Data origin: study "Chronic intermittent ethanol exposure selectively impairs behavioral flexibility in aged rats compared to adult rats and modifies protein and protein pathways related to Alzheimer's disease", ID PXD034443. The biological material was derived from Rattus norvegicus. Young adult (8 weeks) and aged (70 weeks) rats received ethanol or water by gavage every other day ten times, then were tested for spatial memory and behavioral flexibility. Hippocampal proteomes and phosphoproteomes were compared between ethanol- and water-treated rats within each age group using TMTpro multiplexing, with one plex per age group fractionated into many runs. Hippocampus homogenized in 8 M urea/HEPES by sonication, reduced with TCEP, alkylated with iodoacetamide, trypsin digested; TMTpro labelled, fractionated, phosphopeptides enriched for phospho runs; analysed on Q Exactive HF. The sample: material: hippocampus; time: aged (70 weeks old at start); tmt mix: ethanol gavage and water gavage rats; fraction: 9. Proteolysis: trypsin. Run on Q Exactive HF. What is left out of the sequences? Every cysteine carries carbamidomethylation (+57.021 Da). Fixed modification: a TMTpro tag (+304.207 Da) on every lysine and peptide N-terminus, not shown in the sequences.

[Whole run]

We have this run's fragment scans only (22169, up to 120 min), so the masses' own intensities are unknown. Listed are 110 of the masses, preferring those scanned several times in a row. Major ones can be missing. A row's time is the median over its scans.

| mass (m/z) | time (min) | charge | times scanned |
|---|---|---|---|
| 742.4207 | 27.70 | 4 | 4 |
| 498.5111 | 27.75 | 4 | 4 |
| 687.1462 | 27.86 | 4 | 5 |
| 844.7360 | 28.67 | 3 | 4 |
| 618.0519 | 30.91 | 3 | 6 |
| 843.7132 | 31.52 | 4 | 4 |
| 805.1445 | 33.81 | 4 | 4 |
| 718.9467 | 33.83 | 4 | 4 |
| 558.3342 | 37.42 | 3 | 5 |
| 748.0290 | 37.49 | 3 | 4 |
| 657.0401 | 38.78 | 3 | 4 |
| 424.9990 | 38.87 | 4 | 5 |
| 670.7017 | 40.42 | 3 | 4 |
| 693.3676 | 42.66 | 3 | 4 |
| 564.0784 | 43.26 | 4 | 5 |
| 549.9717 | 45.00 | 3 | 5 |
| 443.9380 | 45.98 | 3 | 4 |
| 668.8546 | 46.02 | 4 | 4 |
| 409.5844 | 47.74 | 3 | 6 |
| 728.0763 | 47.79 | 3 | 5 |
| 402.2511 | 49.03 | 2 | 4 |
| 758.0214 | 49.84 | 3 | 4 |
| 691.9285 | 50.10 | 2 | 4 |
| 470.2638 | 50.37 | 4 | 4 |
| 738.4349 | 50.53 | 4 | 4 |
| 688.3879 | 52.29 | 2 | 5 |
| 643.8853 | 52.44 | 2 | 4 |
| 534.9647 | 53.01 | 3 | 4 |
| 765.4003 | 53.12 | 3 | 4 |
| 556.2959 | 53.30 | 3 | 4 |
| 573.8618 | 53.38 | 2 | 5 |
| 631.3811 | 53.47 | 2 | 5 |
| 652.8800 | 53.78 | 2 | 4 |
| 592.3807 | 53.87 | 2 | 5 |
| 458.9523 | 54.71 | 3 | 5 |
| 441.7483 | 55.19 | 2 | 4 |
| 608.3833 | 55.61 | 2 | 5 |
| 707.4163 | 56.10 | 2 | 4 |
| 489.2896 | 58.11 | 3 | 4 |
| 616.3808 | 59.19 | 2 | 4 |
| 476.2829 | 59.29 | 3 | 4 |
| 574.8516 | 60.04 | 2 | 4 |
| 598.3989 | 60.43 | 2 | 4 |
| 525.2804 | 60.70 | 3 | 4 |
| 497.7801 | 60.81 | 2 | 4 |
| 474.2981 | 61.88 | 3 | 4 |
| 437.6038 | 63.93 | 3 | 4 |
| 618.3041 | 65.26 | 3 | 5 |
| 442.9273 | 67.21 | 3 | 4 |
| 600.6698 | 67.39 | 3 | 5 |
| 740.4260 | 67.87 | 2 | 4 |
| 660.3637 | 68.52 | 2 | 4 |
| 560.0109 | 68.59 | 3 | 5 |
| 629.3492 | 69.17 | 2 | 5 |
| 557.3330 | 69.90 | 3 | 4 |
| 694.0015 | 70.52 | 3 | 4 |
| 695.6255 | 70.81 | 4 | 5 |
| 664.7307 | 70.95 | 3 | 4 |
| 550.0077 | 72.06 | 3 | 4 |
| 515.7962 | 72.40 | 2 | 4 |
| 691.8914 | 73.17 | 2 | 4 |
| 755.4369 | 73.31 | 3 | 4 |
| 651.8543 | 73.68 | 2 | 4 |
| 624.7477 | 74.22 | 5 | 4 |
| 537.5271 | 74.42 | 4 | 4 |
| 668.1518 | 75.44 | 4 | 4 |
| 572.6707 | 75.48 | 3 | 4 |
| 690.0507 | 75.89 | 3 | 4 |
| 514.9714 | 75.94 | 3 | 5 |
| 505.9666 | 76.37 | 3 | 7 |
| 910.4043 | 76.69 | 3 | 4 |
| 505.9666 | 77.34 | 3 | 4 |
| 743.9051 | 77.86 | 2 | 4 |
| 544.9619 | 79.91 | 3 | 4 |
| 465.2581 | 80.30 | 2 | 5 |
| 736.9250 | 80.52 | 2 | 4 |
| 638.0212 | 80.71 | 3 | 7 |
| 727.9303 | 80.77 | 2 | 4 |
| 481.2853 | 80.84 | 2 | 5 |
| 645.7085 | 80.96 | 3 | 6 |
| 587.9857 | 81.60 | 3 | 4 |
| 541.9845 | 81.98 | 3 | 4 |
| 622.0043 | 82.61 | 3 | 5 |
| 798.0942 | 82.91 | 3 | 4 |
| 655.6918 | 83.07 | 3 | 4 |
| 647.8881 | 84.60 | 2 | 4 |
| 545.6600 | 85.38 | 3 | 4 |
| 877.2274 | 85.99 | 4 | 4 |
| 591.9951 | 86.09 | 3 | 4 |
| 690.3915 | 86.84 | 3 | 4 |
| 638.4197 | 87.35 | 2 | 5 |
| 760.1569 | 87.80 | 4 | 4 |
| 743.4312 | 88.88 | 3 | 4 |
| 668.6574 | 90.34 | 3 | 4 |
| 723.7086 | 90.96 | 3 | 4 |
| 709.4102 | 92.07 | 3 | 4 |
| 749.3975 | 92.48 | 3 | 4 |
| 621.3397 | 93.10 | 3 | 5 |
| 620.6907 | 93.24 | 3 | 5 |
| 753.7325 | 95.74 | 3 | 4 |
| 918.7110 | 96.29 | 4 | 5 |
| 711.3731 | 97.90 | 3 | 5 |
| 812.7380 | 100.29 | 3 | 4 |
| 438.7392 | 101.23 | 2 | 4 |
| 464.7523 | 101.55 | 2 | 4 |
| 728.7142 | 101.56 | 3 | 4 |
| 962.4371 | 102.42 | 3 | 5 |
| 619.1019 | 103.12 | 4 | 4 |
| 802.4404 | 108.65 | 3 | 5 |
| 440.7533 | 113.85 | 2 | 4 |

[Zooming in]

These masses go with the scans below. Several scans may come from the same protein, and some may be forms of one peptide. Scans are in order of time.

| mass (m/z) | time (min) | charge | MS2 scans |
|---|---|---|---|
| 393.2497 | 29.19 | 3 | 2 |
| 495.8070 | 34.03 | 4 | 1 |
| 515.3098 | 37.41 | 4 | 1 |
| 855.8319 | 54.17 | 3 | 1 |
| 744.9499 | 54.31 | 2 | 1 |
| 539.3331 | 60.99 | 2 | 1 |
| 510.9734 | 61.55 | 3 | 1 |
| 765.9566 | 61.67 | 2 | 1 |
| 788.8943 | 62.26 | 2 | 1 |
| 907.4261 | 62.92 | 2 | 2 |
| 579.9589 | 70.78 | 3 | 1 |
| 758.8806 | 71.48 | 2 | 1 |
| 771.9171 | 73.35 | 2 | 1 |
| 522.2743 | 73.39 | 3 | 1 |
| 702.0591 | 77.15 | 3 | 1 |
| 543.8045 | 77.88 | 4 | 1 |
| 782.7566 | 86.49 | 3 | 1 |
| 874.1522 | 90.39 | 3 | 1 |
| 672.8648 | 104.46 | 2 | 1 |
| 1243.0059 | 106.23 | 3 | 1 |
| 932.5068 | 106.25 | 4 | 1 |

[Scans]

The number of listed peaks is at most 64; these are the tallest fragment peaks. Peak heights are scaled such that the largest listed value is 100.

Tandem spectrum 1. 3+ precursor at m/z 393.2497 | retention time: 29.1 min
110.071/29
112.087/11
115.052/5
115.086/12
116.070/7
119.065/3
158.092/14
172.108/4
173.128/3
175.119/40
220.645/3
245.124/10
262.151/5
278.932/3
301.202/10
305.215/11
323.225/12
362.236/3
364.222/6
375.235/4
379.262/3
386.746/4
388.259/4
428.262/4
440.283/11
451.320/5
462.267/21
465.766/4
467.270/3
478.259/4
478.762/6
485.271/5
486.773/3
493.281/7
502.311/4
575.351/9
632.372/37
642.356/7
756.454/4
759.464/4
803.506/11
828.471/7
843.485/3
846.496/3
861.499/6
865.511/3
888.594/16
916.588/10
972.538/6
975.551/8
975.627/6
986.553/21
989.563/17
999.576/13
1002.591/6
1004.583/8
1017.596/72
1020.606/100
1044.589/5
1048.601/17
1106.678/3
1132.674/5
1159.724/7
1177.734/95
Candidate sequences:
- GR(me2)GLSLSR - 90%
Source protein: Myelin basic protein (Mbp, P02688)
Interpreted peaks: 112.087 (imm. R-NH3), 158.092 (y1-NH3+), 175.119 (y1+), 245.124 (y2-NH3+), 262.151 (y2+), 305.215 (tag ion), 362.236 (b1+), 375.235 (y3+), 462.267 (y4+), 502.311 (b7++), 575.351 (y5+), 632.372 (y6+), 803.506 (b5+), 888.594 (a6+), 916.588 (b6+), 1177.734 (precursor+)

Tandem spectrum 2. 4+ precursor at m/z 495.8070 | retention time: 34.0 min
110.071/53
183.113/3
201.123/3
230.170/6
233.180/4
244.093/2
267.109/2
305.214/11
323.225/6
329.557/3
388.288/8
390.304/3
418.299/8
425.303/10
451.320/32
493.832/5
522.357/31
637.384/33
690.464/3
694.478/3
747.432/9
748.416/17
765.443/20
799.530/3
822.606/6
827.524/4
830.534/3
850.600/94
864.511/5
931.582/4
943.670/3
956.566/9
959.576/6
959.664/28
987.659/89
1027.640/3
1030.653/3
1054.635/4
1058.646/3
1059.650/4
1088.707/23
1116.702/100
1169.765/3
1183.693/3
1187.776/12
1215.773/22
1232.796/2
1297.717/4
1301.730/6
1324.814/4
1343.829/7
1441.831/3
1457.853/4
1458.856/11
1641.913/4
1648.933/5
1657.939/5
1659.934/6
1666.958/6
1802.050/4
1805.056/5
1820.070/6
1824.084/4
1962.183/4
Candidate sequences:
- LKHEVQDAK - 99%
Source protein: Janus kinase and microtubule interacting protein 3 (Jakmip3, D3ZXX4)
Interpreted peaks: 110.071 (imm. H), 244.093 (int. QD), 267.109 (int. HE), 305.214 (tag ion), 390.304 (a1+), 418.299 (b1+), 451.320 (y1+), 522.357 (y2+), 637.384 (y3+), 747.432 (y4-H2O+), 748.416 (y4-NH3+), 765.443 (y4+), 822.606 (a2+), 850.600 (b2+), 864.511 (y5+), 959.664 (a3+), 987.659 (b3+), 1088.707 (a4+), 1116.702 (b4+), 1187.776 (a5+), 1215.773 (b5+), 1343.829 (b6+), 1441.831 (b7-NH3+), 1458.856 (b7+)

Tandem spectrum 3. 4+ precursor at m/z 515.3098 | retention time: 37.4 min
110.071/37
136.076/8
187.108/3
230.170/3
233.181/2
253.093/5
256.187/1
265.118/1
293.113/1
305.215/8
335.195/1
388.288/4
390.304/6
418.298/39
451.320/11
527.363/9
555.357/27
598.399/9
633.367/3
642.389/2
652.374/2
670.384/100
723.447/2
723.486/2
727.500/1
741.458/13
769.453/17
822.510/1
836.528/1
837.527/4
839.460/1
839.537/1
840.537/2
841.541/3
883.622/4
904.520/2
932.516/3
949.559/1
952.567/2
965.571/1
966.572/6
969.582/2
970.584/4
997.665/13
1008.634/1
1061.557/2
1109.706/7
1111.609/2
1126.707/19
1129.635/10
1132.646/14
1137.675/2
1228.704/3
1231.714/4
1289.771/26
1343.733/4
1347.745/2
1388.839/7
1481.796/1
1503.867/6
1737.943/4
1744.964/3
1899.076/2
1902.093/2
Candidate sequences:
- LHDVYENKK - 99%
Source protein: Serine/threonine-protein kinase BRSK1 (Brsk1, B2DD29) (or a close relative)
Interpreted peaks: 110.071 (imm. H), 136.076 (imm. Y), 253.093 (int. HD), 265.118 (int. YE-CO), 293.113 (int. YE), 305.215 (tag ion), 390.304 (a1+), 418.298 (b1+), 451.320 (y1+), 527.363 (a2+), 555.357 (b2+), 642.389 (a3+), 652.374 (b3-H2O+), 670.384 (b3+), 741.458 (a4+), 769.453 (b4+), 839.460 (int. YENK), 883.622 (y2+), 904.520 (a5+), 932.516 (b5+), 997.665 (y3+), 1061.557 (b6+), 1126.707 (y4+), 1289.771 (y5+), 1388.839 (y6+), 1503.867 (y7+)

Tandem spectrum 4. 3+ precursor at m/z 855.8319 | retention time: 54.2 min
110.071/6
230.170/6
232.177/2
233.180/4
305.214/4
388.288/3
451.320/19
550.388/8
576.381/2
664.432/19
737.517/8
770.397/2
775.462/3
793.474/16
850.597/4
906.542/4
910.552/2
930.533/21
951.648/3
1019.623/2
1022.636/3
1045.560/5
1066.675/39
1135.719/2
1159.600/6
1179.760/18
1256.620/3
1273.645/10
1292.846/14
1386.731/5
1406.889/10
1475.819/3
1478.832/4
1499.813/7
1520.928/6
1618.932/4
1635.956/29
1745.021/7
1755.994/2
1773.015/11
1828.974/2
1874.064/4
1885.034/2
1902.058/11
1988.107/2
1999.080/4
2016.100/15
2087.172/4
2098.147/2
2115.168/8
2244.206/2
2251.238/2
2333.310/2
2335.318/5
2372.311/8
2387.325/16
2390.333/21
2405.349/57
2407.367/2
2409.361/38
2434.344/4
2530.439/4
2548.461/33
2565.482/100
Candidate sequences:
- KLTDIINNDHENVK - 99%
Source protein: a variant or close relative of Glycerol-3-phosphate dehydrogenase [NAD(+)], cytoplasmic (Gpd1, O35077)
Interpreted peaks: 110.071 (imm. H), 305.214 (tag ion), 451.320 (y1+), 550.388 (y2+), 664.432 (y3+), 737.517 (b1+), 775.462 (y4-H2O+), 793.474 (y4+), 850.597 (b2+), 930.533 (y5+), 951.648 (b3+), 1045.560 (y6+), 1066.675 (b4+), 1159.600 (y7+), 1179.760 (b5+), 1256.620 (y8-NH3+), 1273.645 (y8+), 1292.846 (b6+), 1386.731 (y9+), 1406.889 (b7+), 1499.813 (y10+), 1520.928 (b8+), 1618.932 (b9-NH3+), 1635.956 (b9+), 1745.021 (a10+), 1755.994 (b10-NH3+), 1773.015 (b10+), 1828.974 (y13+), 1874.064 (a11+), 1885.034 (b11-NH3+), 1902.058 (b11+), 1988.107 (a12+), 1999.080 (b12-NH3+), 2016.100 (b12+), 2087.172 (a13+), 2098.147 (b13-NH3+), 2115.168 (b13+), 2565.482 (precursor+)

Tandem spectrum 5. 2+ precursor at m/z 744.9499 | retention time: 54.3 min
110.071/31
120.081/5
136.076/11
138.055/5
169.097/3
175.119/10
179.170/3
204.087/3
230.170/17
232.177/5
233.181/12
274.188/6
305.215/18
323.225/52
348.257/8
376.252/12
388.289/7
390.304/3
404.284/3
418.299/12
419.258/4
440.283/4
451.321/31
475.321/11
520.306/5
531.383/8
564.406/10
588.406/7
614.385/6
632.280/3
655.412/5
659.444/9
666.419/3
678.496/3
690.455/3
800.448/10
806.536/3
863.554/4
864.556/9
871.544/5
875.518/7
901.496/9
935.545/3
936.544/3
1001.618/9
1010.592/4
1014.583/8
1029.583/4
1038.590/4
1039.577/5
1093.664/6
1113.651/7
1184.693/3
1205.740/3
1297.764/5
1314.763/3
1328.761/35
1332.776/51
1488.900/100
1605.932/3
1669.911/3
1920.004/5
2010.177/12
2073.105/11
Candidate sequences:
- AVLTGEYK - 99%
Source protein: Poly [ADP-ribose] polymerase (Tnks, A0ABK0LGN7)
Interpreted peaks: 136.076 (imm. Y), 305.215 (tag ion), 348.257 (a1+), 376.252 (b1+), 451.321 (y1+), 475.321 (b2+), 588.406 (b3+), 614.385 (y2+), 800.448 (y4+), 875.518 (b6+), 901.496 (y5+), 1010.592 (a7+), 1014.583 (y6+), 1038.590 (b7+), 1113.651 (y7+), 1488.900 (precursor+)

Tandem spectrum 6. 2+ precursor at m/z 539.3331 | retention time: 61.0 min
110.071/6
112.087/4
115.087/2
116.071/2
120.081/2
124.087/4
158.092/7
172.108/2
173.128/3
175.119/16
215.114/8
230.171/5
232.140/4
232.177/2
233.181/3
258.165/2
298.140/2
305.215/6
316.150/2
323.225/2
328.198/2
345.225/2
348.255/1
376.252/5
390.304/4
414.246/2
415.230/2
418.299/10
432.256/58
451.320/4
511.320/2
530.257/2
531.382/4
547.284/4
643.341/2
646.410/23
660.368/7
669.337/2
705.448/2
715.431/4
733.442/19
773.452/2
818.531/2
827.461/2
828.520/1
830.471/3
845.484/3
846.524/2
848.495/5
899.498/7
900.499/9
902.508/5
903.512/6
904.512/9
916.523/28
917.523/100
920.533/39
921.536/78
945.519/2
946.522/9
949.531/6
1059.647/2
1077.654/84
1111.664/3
Candidate sequences:
- ILDSIGR - 99%
Source protein: Myelin basic protein (Mbp, P02688)
Interpreted peaks: 112.087 (imm. R-NH3), 158.092 (y1-NH3+), 175.119 (y1+), 215.114 (y2-NH3+), 232.140 (y2+), 298.140 (int. LDS-H2O), 305.215 (tag ion), 316.150 (int. LDS), 328.198 (y3-NH3+), 345.225 (y3+), 390.304 (a1+), 414.246 (y4-H2O+), 415.230 (y4-NH3+), 418.299 (b1+), 432.256 (y4+), 530.257 (y5-NH3+), 531.382 (b2+), 547.284 (y5+), 643.341 (y6-NH3+), 646.410 (b3+), 660.368 (y6+), 705.448 (a4+), 715.431 (b4-H2O+), 733.442 (b4+), 818.531 (a5+), 828.520 (b5-H2O+), 846.524 (b5+), 1077.654 (precursor+)

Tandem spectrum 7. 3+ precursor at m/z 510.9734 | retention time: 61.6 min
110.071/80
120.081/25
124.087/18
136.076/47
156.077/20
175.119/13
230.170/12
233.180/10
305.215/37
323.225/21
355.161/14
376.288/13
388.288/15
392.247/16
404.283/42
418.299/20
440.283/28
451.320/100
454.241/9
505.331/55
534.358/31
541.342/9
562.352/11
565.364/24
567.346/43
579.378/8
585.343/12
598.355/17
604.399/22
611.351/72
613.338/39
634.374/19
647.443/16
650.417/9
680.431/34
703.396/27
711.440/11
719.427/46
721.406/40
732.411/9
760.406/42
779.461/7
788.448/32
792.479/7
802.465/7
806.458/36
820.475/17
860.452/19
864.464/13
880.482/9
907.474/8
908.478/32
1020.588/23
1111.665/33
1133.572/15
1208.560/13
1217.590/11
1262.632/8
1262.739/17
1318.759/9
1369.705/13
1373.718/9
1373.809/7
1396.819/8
Candidate sequences:
- LSESVLM(ox)K - 99%
Source protein: Serine/threonine-protein kinase BRSK1 (Brsk1, B2DD29) (or a close relative)
Interpreted peaks: 305.215 (tag ion), 418.299 (b1+), 451.320 (y1+), 505.331 (b2+), 534.358 (y2-CH4SO+), 598.355 (y2+), 634.374 (b3+), 647.443 (y3-CH4SO+), 703.396 (b4-H2O+), 711.440 (y3+), 721.406 (b4+), 792.479 (a5+), 802.465 (b5-H2O+), 820.475 (b5+)

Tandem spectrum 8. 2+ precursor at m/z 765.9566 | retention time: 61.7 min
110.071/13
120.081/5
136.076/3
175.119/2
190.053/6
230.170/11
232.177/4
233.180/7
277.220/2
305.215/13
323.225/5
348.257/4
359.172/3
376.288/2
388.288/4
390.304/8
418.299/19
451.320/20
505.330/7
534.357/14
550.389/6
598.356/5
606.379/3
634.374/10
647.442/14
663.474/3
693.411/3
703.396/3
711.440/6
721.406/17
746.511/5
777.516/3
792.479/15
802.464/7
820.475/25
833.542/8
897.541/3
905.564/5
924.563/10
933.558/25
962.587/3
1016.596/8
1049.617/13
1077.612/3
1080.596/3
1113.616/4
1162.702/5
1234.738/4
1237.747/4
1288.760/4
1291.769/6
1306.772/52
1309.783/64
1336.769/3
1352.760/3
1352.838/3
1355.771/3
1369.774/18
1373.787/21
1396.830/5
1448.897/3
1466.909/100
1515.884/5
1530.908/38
The same neutral mass as scan 7, in a different charge state and at about the same time. Recurring here: that scan's b1+, b2+, b3+, b4+, b5+, y1+, y2+ and y3+.
Candidate sequences:
- LSESVLM(ox)K - 99%
Source protein: Serine/threonine-protein kinase BRSK1 (Brsk1, B2DD29) (or a close relative)
Interpreted peaks: 305.215 (tag ion), 390.304 (a1+), 418.299 (b1+), 451.320 (y1+), 505.330 (b2+), 534.357 (y2-CH4SO+), 598.356 (y2+), 606.379 (a3+), 634.374 (b3+), 647.442 (y3-CH4SO+), 693.411 (a4+), 703.396 (b4-H2O+), 711.440 (y3+), 721.406 (b4+), 746.511 (y4-CH4SO+), 792.479 (a5+), 802.464 (b5-H2O+), 820.475 (b5+), 833.542 (y5-CH4SO+), 897.541 (y5+), 905.564 (a6+), 933.558 (b6+), 962.587 (y6-CH4SO+), 1016.596 (b7-CH4SO+), 1049.617 (y7-CH4SO+), 1080.596 (b7+), 1113.616 (y7+), 1530.908 (precursor+)

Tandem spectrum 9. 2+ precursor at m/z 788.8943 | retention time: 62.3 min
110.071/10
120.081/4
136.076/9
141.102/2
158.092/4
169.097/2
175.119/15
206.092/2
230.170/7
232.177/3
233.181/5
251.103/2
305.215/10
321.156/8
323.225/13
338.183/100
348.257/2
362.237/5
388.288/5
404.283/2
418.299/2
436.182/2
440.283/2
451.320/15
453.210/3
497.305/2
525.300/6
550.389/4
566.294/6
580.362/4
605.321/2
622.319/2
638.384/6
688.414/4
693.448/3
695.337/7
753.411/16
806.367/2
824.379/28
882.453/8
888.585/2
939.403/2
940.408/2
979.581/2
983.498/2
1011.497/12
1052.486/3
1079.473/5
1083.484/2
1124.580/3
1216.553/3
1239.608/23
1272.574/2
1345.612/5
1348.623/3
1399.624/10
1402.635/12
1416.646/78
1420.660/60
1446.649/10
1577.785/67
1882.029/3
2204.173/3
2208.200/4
Candidate sequences:
- GYLDEELDYR - 99%
Source protein: Janus kinase and microtubule interacting protein 3 (Jakmip3, D3ZXX4)
Interpreted peaks: 136.076 (imm. Y), 158.092 (y1-NH3+), 175.119 (y1+), 305.215 (tag ion), 321.156 (y2-NH3+), 338.183 (y2+), 362.237 (b1+), 436.182 (y3-NH3+), 453.210 (y3+), 497.305 (a2+), 525.300 (b2+), 566.294 (y4+), 638.384 (b3+), 695.337 (y5+), 753.411 (b4+), 806.367 (y6-H2O+), 824.379 (y6+), 882.453 (b5+), 939.403 (y7+), 983.498 (a6+), 1011.497 (b6+), 1052.486 (y8+), 1124.580 (b7+), 1239.608 (b8+)

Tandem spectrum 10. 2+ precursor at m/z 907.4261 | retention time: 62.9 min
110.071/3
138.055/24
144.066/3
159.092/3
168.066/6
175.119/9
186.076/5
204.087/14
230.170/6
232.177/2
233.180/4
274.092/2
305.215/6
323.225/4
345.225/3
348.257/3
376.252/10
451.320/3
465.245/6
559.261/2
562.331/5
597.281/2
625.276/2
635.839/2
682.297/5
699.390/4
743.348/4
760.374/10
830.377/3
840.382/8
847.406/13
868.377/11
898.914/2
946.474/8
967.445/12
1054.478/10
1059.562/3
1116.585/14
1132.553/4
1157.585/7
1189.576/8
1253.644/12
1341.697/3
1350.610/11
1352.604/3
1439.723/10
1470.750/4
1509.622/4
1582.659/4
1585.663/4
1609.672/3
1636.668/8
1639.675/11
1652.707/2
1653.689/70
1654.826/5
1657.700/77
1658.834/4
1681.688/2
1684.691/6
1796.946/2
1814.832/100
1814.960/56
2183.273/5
Candidate sequences:
- CCGWVSPSNWTR - 99%
Source protein: CD82 antigen (Cd82, O70352)
Interpreted peaks: 159.092 (imm. W), 175.119 (y1+), 305.215 (tag ion), 465.245 (b1+), 559.261 (y4-NH3+), 597.281 (a2+), 625.276 (b2+), 682.297 (b3+), 743.348 (y6-NH3+), 760.374 (y6+), 830.377 (y7-NH3+), 840.382 (a4+), 847.406 (y7+), 868.377 (b4+), 898.914 (precursor-NH3++), 946.474 (y8+), 967.445 (b5+), 1054.478 (b6+), 1132.553 (y9+), 1189.576 (y10+), 1352.604 (b9+)

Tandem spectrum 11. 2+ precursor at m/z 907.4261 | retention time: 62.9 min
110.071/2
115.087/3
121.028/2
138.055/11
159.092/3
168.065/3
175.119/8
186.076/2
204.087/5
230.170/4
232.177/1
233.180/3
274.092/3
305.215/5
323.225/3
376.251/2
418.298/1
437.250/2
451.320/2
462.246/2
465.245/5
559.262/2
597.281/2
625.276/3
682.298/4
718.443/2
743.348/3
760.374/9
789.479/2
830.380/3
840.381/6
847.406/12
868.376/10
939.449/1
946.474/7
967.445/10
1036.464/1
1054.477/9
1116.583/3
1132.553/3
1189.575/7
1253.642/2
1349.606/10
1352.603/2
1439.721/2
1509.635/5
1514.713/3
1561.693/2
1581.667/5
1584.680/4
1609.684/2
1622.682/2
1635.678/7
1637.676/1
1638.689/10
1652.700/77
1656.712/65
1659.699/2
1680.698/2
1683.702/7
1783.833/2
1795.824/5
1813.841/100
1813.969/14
Same precursor as scan 10 and at about the same time. Shared peaks include scan 10's b6+, b9+, y1+, y6+, y7+, y8+, y9+ and y10+.
Candidate sequences:
- CCGWVSPSNWTR - 99%
Source protein: CD82 antigen (Cd82, O70352)
Interpreted peaks: 159.092 (imm. W), 175.119 (y1+), 305.215 (tag ion), 437.250 (a1+), 462.246 (y3+), 465.245 (b1+), 559.262 (y4-NH3+), 597.281 (a2+), 625.276 (b2+), 682.298 (b3+), 743.348 (y6-NH3+), 760.374 (y6+), 830.380 (y7-NH3+), 840.381 (a4+), 847.406 (y7+), 868.376 (b4+), 939.449 (a5+), 946.474 (y8+), 967.445 (b5+), 1036.464 (b6-H2O+), 1054.477 (b6+), 1132.553 (y9+), 1189.575 (y10+), 1349.606 (y11+), 1352.603 (b9+), 1813.841 (precursor+)

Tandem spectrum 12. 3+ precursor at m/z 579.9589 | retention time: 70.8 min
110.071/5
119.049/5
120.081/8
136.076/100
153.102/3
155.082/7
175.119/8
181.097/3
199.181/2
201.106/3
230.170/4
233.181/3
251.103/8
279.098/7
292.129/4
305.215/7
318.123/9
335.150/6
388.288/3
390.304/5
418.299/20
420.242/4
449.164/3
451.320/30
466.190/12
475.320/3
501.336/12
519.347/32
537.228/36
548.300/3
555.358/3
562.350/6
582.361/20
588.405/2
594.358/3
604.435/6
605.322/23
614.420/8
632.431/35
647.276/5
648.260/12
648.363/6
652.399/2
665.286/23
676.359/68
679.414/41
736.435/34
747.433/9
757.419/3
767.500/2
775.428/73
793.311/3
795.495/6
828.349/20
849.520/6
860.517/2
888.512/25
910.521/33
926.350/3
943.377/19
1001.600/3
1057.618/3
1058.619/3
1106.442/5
Candidate sequences:
- ITLYDYQAMCR - 99%
Source protein: Voltage-dependent calcium channel subunit alpha-2/delta-3 (Cacna2d3, Q8CFG5)
Interpreted peaks: 136.076 (imm. Y), 175.119 (y1+), 251.103 (int. YD-CO), 279.098 (int. YD), 292.129 (int. YQ), 305.215 (tag ion), 318.123 (y2-NH3+), 335.150 (y2+), 390.304 (a1+), 418.299 (b1+), 449.164 (y3-NH3+), 466.190 (y3+), 501.336 (b2-H2O+), 519.347 (b2+), 537.228 (y4+), 604.435 (a3+), 614.420 (b3-H2O+), 632.431 (b3+), 648.260 (y5-NH3+), 665.286 (y5+), 767.500 (a4+), 795.495 (b4+), 828.349 (y6+), 910.521 (b5+), 926.350 (y7-NH3+), 943.377 (y7+), 1106.442 (y8+)

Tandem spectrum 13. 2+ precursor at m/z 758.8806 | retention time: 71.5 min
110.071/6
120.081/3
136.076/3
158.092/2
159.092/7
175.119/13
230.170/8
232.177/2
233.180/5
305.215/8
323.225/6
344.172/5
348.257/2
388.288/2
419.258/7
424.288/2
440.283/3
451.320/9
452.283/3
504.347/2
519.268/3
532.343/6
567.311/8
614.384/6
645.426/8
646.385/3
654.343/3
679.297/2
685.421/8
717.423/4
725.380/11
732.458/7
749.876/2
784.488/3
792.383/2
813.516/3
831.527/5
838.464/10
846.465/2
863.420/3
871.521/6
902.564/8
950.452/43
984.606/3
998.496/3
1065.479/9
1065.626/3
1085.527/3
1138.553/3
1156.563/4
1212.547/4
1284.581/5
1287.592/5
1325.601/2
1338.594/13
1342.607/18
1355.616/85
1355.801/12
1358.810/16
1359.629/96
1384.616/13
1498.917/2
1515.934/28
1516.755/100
Candidate sequences:
- FDSALCSAWR - 99%
Source protein: GDP-D-glucose phosphorylase 1 (Gdpgp1, A0A8I5Y6P3)
Interpreted peaks: 120.081 (imm. F), 158.092 (y1-NH3+), 159.092 (imm. W), 175.119 (y1+), 305.215 (tag ion), 344.172 (y2-NH3+), 424.288 (a1+), 452.283 (b1+), 519.268 (y4+), 567.311 (b2+), 654.343 (b3+), 679.297 (y5+), 725.380 (b4+), 749.876 (precursor-H2O++), 792.383 (y6+), 838.464 (b5+), 863.420 (y7+), 950.452 (y8+), 998.496 (b6+), 1065.479 (y9+), 1085.527 (b7+), 1138.553 (b8-H2O+), 1156.563 (b8+), 1516.755 (precursor+)

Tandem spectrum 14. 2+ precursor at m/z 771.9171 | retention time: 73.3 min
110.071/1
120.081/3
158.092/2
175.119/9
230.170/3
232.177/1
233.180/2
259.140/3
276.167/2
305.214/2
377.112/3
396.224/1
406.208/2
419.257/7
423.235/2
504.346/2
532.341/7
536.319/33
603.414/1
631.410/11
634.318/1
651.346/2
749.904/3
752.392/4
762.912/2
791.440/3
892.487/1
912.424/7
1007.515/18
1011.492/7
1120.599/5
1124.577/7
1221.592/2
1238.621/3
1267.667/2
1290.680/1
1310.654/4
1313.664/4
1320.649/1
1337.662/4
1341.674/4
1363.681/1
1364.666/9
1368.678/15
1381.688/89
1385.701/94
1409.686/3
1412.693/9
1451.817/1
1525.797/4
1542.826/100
Candidate sequences:
- NLVCTDLFTR - 99%
Source protein: Probable ATP-dependent RNA helicase DDX6 (Ddx6, D3ZD73)
Interpreted peaks: 120.081 (imm. F), 158.092 (y1-NH3+), 175.119 (y1+), 259.140 (y2-NH3+), 276.167 (y2+), 305.214 (tag ion), 377.112 (int. CTD), 406.208 (y3-NH3+), 419.257 (b1+), 423.235 (y3+), 504.346 (a2+), 532.341 (b2+), 536.319 (y4+), 603.414 (a3+), 631.410 (b3+), 634.318 (y5-NH3+), 651.346 (y5+), 752.392 (y6+), 762.912 (precursor-H2O++), 791.440 (b4+), 892.487 (b5+), 912.424 (y7+), 1007.515 (b6+), 1011.492 (y8+), 1120.599 (b7+), 1124.577 (y9+), 1267.667 (b8+), 1542.826 (precursor+)

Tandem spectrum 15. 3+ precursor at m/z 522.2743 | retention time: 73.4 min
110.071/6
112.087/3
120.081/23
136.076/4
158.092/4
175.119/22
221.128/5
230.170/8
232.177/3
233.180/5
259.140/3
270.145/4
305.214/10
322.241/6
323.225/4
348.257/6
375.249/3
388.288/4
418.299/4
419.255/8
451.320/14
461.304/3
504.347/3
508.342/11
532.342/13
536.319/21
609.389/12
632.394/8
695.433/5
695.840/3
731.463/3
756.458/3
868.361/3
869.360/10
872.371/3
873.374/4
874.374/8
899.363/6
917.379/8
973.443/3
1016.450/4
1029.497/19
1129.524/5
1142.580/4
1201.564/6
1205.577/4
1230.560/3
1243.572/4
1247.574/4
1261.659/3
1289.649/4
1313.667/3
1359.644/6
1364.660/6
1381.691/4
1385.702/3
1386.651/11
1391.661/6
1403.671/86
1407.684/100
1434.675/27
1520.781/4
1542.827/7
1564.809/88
Against scan 14, the neutral mass is about 21.98 Da heavier. The peaks in common include that scan's b1+, b2+, y1+ and y4+. Moved by the same mass: scan 14's b6+ to 1029.497, b7+ to 1142.580, b8+ to 1289.649.
Candidate sequences:
- NLVCTDLFTR and a sodium ion in place of a proton (+21.982 Da), position not fixed by the fragments - 90%
Source protein: Probable ATP-dependent RNA helicase DDX6 (Ddx6, D3ZD73)
Interpreted peaks: 112.087 (imm. R-NH3), 120.081 (imm. F), 158.092 (y1-NH3+), 175.119 (y1+), 259.140 (y2-NH3+), 305.214 (tag ion), 419.255 (b1+), 504.347 (a2+), 532.342 (b2+), 536.319 (y4+), 917.379 (y7-NH3+), 1016.450 (y8-NH3+), 1029.497 (b6+), 1129.524 (y9-NH3+), 1142.580 (b7+), 1261.659 (a8+), 1289.649 (b8+), 1564.809 (precursor+)

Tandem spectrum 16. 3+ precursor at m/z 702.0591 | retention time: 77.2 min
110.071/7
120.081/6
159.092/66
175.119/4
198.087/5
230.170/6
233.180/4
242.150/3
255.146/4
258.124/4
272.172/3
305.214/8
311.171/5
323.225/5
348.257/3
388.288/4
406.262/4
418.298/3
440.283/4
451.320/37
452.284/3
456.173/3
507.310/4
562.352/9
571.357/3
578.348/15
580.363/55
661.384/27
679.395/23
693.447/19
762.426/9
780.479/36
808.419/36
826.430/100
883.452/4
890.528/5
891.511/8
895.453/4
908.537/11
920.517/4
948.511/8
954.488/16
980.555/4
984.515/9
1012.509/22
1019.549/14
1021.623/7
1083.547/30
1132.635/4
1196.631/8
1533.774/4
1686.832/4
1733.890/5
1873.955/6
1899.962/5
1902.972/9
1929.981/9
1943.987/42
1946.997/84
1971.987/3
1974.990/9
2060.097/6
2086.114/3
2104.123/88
Candidate sequences:
- TTATM(ox)WALQSIEK - 99%
Source protein: Transmembrane protein 205 (Tmem205, A6JNV8)
Interpreted peaks: 159.092 (imm. W), 242.150 (int. LQ), 258.124 (int. WA), 305.214 (tag ion), 406.262 (b1+), 451.320 (y1+), 507.310 (b2+), 562.352 (y2-H2O+), 578.348 (b3+), 580.363 (y2+), 661.384 (b4-H2O+), 679.395 (b4+), 693.447 (y3+), 762.426 (b5-CH4SO+), 780.479 (y4+), 808.419 (b5-H2O+), 826.430 (b5+), 890.528 (y5-H2O+), 891.511 (y5-NH3+), 908.537 (y5+), 948.511 (b6-CH4SO+), 984.515 (a6+), 1012.509 (b6+), 1019.549 (b7-CH4SO+), 1021.623 (y6+), 1083.547 (b7+), 1132.635 (b8-CH4SO+), 1196.631 (b8+)

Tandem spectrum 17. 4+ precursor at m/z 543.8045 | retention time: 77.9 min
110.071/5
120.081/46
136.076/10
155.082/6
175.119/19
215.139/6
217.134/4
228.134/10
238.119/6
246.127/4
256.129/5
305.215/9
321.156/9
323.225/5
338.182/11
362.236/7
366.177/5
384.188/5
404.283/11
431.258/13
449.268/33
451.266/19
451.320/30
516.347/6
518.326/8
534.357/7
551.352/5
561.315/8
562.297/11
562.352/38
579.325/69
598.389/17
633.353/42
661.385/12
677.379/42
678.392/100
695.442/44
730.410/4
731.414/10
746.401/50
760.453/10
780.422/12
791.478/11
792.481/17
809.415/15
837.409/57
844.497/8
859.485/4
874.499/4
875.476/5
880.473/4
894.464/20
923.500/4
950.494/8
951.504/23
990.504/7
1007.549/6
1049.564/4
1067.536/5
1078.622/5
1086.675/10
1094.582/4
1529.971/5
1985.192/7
Candidate sequences:
- VNDFNLSPGTQPFK - 99%
Source protein: Eukaryotic translation initiation factor 2A (Eif2a, A0A8I6GH40)
Interpreted peaks: 120.081 (imm. F), 238.119 (int. PGT-H2O), 256.129 (int. PGT), 305.215 (tag ion), 384.188 (int. PGTQ), 404.283 (b1+), 451.320 (y1+), 518.326 (b2+), 598.389 (y2+), 633.353 (b3+), 695.442 (y3+), 780.422 (b4+), 894.464 (b5+), 1007.549 (b6+), 1078.622 (y7+), 1094.582 (b7+)

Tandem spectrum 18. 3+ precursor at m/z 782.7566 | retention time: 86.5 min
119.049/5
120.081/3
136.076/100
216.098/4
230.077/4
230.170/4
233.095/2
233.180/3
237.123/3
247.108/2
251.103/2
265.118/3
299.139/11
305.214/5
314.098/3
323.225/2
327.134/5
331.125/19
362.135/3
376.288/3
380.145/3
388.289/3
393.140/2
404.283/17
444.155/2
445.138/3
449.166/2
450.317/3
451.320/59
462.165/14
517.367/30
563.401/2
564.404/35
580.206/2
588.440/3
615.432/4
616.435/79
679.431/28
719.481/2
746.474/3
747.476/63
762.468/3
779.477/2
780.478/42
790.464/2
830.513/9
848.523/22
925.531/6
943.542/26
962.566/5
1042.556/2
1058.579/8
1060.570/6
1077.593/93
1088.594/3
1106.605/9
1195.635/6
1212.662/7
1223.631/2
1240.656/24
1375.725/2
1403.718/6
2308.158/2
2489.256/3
Candidate sequences:
- VLVMTNDYYYTDIK - 99%
Source protein: Voltage-dependent calcium channel subunit alpha-2/delta-3 (Cacna2d3, Q8CFG5)
Interpreted peaks: 136.076 (imm. Y), 216.098 (int. TN), 230.077 (int. ND), 233.095 (int. MT), 237.123 (int. YT-CO), 247.108 (int. YT-H2O), 265.118 (int. YT), 299.139 (int. YY-CO), 305.214 (tag ion), 327.134 (int. YY), 331.125 (int. TND), 362.135 (int. YTD-H2O), 376.288 (a1+), 380.145 (int. YTD), 393.140 (int. NDY), 404.283 (b1+), 451.320 (y1+), 462.165 (int. MTND), 517.367 (b2+), 564.404 (y2+), 588.440 (a3+), 616.435 (b3+), 679.431 (y3+), 719.481 (a4+), 747.476 (b4+), 762.468 (y4-H2O+), 780.478 (y4+), 830.513 (b5-H2O+), 848.523 (b5+), 925.531 (y5-H2O+), 943.542 (y5+), 962.566 (b6+), 1060.570 (b7-NH3+), 1077.593 (b7+), 1088.594 (y6-H2O+), 1106.605 (y6+), 1212.662 (a8+), 1223.631 (b8-NH3+), 1240.656 (b8+), 1375.725 (a9+), 1403.718 (b9+)

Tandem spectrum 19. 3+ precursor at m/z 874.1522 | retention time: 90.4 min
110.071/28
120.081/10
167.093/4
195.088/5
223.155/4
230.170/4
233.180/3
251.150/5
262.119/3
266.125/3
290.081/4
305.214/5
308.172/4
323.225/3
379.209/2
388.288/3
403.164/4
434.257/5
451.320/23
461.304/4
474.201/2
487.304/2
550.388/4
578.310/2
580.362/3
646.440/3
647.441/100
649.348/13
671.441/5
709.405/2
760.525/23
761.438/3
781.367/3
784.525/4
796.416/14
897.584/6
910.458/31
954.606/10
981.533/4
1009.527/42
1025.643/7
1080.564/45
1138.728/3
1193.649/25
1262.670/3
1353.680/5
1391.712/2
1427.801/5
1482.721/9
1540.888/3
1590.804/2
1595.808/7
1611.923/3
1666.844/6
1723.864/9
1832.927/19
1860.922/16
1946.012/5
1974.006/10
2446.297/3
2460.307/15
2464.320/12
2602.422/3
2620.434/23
Candidate sequences:
- ESGAFNVALCELAGHLPVK - 99%
Source protein: GDP-D-glucose phosphorylase 1 (Gdpgp1, A0A8I5Y6P3)
Interpreted peaks: 110.071 (imm. H), 120.081 (imm. F), 167.093 (int. GH-CO), 195.088 (int. GH), 223.155 (int. HL-CO), 251.150 (int. HL), 262.119 (int. FN), 266.125 (int. AGH), 290.081 (int. CE), 305.214 (tag ion), 308.172 (int. GHL), 379.209 (int. LAGH), 403.164 (int. LCE), 434.257 (b1+), 451.320 (y1+), 474.201 (int. ALCE), 550.388 (y2+), 578.310 (b3+), 647.441 (y3+), 649.348 (b4+), 760.525 (y4+), 796.416 (b5+), 897.584 (y5+), 910.458 (b6+), 954.606 (y6+), 981.533 (a7+), 1009.527 (b7+), 1025.643 (y7+), 1080.564 (b8+), 1138.728 (y8+), 1193.649 (b9+), 1353.680 (b10+), 1427.801 (y10+), 1482.721 (b11+), 1540.888 (y11+), 1595.808 (b12+), 1611.923 (y12+), 1666.844 (b13+), 1723.864 (b14+), 1832.927 (a15+), 1860.922 (b15+), 1946.012 (a16+), 1974.006 (b16+), 2620.434 (precursor+)

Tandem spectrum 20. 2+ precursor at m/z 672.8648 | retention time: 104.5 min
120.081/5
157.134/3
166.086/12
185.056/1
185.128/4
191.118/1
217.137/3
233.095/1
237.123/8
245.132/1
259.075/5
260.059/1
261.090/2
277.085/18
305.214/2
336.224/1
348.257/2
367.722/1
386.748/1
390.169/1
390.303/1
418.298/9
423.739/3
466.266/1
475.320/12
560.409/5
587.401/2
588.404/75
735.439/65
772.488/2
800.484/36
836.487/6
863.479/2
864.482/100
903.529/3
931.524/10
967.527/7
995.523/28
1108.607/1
Candidate sequences:
- LGLM(ox)EMIAF - 99%
Source protein: Glycerol-3-phosphate dehydrogenase [NAD(+)], cytoplasmic (Gpd1, O35077)
Interpreted peaks: 120.081 (imm. F), 157.134 (int. IA-CO), 166.086 (y1+), 185.128 (int. IA), 217.137 (int. MI-CO), 233.095 (int. EM-CO), 237.123 (y2+), 245.132 (int. MI), 259.075 (int. M(ox)E-H2O), 261.090 (int. EM), 277.085 (int. M(ox)E), 305.214 (tag ion), 390.169 (int. LM(ox)E), 390.303 (a1+), 418.298 (b1+), 475.320 (b2+), 560.409 (a3+), 588.404 (b3+), 735.439 (b4+), 800.484 (b5-CH4SO+), 836.487 (a5+), 864.482 (b5+), 931.524 (b6-CH4SO+), 967.527 (a6+), 995.523 (b6+), 1108.607 (b7+)

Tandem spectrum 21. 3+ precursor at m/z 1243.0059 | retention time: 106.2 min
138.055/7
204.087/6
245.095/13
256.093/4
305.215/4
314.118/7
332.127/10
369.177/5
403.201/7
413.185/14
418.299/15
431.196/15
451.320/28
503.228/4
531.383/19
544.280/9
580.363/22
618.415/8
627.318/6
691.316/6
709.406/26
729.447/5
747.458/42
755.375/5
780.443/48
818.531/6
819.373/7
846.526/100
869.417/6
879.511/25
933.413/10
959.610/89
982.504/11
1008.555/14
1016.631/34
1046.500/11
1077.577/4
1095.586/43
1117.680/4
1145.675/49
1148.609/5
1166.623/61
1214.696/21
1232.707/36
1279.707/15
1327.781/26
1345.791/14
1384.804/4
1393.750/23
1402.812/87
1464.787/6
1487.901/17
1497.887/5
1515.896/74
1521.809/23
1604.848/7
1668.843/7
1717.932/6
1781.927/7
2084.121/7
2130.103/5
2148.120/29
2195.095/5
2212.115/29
Candidate sequences:
- LISEVIGESLGIPM(ox)SVLM(ox)GANIASEVAEEK - 99%
Source protein: Glycerol-3-phosphate dehydrogenase [NAD(+)], cytoplasmic (Gpd1, O35077)
Interpreted peaks: 245.095 (int. PM(ox)), 305.215 (tag ion), 314.118 (int. PM(ox)S-H2O), 332.127 (int. PM(ox)S), 418.299 (b1+), 431.196 (int. PM(ox)SV), 451.320 (y1+), 531.383 (b2+), 544.280 (int. PM(ox)SVL), 580.363 (y2+), 618.415 (b3+), 691.316 (int. PM(ox)SVLM(ox)), 709.406 (y3+), 729.447 (b4-H2O+), 747.458 (b4+), 780.443 (y4+), 818.531 (a5+), 846.526 (b5+), 879.511 (y5+), 959.610 (b6+), 1008.555 (y6+), 1016.631 (b7+), 1077.577 (y7-H2O+), 1095.586 (y7+), 1117.680 (a8+), 1145.675 (b8+), 1148.609 (y8-H2O+), 1166.623 (y8+), 1214.696 (b9-H2O+), 1232.707 (b9+), 1279.707 (y9+), 1327.781 (b10-H2O+), 1345.791 (b10+), 1384.804 (b11-H2O+), 1393.750 (y10+), 1402.812 (b11+), 1464.787 (y11+), 1487.901 (a12+), 1497.887 (b12-H2O+), 1515.896 (b12+), 1521.809 (y12+), 1604.848 (y13-CH4SO+), 1668.843 (y13+), 1717.932 (y14-CH4SO+), 1781.927 (y14+), 2148.120 (y18-CH4SO+), 2195.095 (y18-NH3+), 2212.115 (y18+)

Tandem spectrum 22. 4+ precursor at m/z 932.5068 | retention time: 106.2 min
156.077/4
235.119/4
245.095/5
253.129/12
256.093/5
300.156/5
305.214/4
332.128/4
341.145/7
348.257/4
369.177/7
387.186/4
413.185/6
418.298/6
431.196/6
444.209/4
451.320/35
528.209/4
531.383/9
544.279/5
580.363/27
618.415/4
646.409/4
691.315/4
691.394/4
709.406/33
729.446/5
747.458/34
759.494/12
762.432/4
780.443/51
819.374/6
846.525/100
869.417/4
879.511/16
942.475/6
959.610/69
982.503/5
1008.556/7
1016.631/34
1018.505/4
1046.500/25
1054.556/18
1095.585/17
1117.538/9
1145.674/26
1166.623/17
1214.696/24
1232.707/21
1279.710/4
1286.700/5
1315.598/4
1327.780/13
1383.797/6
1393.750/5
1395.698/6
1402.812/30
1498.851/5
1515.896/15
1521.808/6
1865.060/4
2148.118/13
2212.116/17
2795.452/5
The same neutral mass as scan 21, in a different charge state and at about the same time. Recurring here: that scan's y5+, y6+, y7+, y8+, y9+, y10+, y12+ and y18+.
Candidate sequences:
- LISEVIGESLGIPM(ox)SVLM(ox)GANIASEVAEEK - 99%
Source protein: Glycerol-3-phosphate dehydrogenase [NAD(+)], cytoplasmic (Gpd1, O35077)
Interpreted peaks: 245.095 (int. PM(ox)), 300.156 (int. IGE), 305.214 (tag ion), 332.128 (int. PM(ox)S), 387.186 (int. IGES), 418.298 (b1+), 431.196 (int. PM(ox)SV), 451.320 (y1+), 531.383 (b2+), 544.279 (int. PM(ox)SVL), 580.363 (y2+), 618.415 (b3+), 691.315 (int. PM(ox)SVLM(ox)), 691.394 (y3-H2O+), 709.406 (y3+), 729.446 (b4-H2O+), 747.458 (b4+), 762.432 (y4-H2O+), 780.443 (y4+), 846.525 (b5+), 879.511 (y5+), 959.610 (b6+), 1008.556 (y6+), 1016.631 (b7+), 1095.585 (y7+), 1145.674 (b8+), 1166.623 (y8+), 1214.696 (b9-H2O+), 1232.707 (b9+), 1279.710 (y9+), 1327.780 (b10-H2O+), 1393.750 (y10+), 1402.812 (b11+), 1515.896 (b12+), 1521.808 (y12+), 2148.118 (y18-CH4SO+), 2212.116 (y18+)

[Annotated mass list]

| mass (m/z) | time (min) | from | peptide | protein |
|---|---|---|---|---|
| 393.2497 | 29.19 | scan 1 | GR(me2)GLSLSR | Mbp |
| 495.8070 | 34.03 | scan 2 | LKHEVQDAK | Jakmip3 |
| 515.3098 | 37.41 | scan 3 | LHDVYENKK | Brsk1 (or a close relative) |
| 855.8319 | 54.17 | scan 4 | KLTDIINNDHENVK | a variant or close relative of Gpd1 |
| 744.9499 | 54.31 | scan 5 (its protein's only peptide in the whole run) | AVLTGEYK | Tnks (rests on one peptide) |
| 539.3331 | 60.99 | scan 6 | ILDSIGR | Mbp |
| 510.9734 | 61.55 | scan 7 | LSESVLM(ox)K | Brsk1 (or a close relative) |
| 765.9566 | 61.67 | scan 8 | LSESVLM(ox)K | Brsk1 (or a close relative) |
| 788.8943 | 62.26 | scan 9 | GYLDEELDYR | Jakmip3 |
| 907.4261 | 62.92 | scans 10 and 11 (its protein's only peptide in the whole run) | CCGWVSPSNWTR | Cd82 (rests on one peptide) |
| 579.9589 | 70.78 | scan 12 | ITLYDYQAMCR | Cacna2d3 |
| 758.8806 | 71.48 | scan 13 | FDSALCSAWR | Gdpgp1 |
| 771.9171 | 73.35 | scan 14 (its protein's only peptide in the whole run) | NLVCTDLFTR | Ddx6 (rests on one peptide) |
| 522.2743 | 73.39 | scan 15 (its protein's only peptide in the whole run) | NLVCTDLFTR, carrying a sodium ion in place of a proton (+21.982 Da) at an undetermined site | Ddx6 (rests on one peptide) |
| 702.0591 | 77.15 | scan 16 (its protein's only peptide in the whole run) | TTATM(ox)WALQSIEK | Tmem205 (rests on one peptide) |
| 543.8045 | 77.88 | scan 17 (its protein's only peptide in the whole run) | VNDFNLSPGTQPFK | Eif2a (rests on one peptide) |
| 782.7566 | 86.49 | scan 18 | VLVMTNDYYYTDIK | Cacna2d3 |
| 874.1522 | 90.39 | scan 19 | ESGAFNVALCELAGHLPVK | Gdpgp1 |
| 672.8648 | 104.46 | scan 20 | LGLM(ox)EMIAF | Gpd1 |
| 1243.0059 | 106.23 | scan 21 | LISEVIGESLGIPM(ox)SVLM(ox)GANIASEVAEEK | Gpd1 |
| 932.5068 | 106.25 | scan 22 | LISEVIGESLGIPM(ox)SVLM(ox)GANIASEVAEEK | Gpd1 |

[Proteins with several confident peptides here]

- Scans 1 and 6: 2 peptides of Myelin basic protein (Mbp, P02688). These scans cover residues 38-44 and 130-137 of its 195 residues.
- Scans 2 and 9: 2 peptides of Janus kinase and microtubule interacting protein 3 (Jakmip3, D3ZXX4). These scans cover residues 594-602 and 722-731 of its 846 residues.
- Scans 3, 7 and 8: 2 peptides of Serine/threonine-protein kinase BRSK1 (Brsk1, B2DD29). These scans cover residues 70-77 and 96-104 of its 778 residues. Each could also come from a close relative.
- Scans 4, 20, 21 and 22: 3 peptides of Glycerol-3-phosphate dehydrogenase [NAD(+)], cytoplasmic (Gpd1, O35077) or of its close relatives.
- Scans 12 and 18: 2 peptides of Voltage-dependent calcium channel subunit alpha-2/delta-3 (Cacna2d3, Q8CFG5). These scans cover residues 591-604 and 892-902 of its 1085 residues.
- Scans 13 and 19: 2 peptides of GDP-D-glucose phosphorylase 1 (Gdpgp1, A0A8I5Y6P3). These scans cover residues 59-68 and 324-342 of its 385 residues.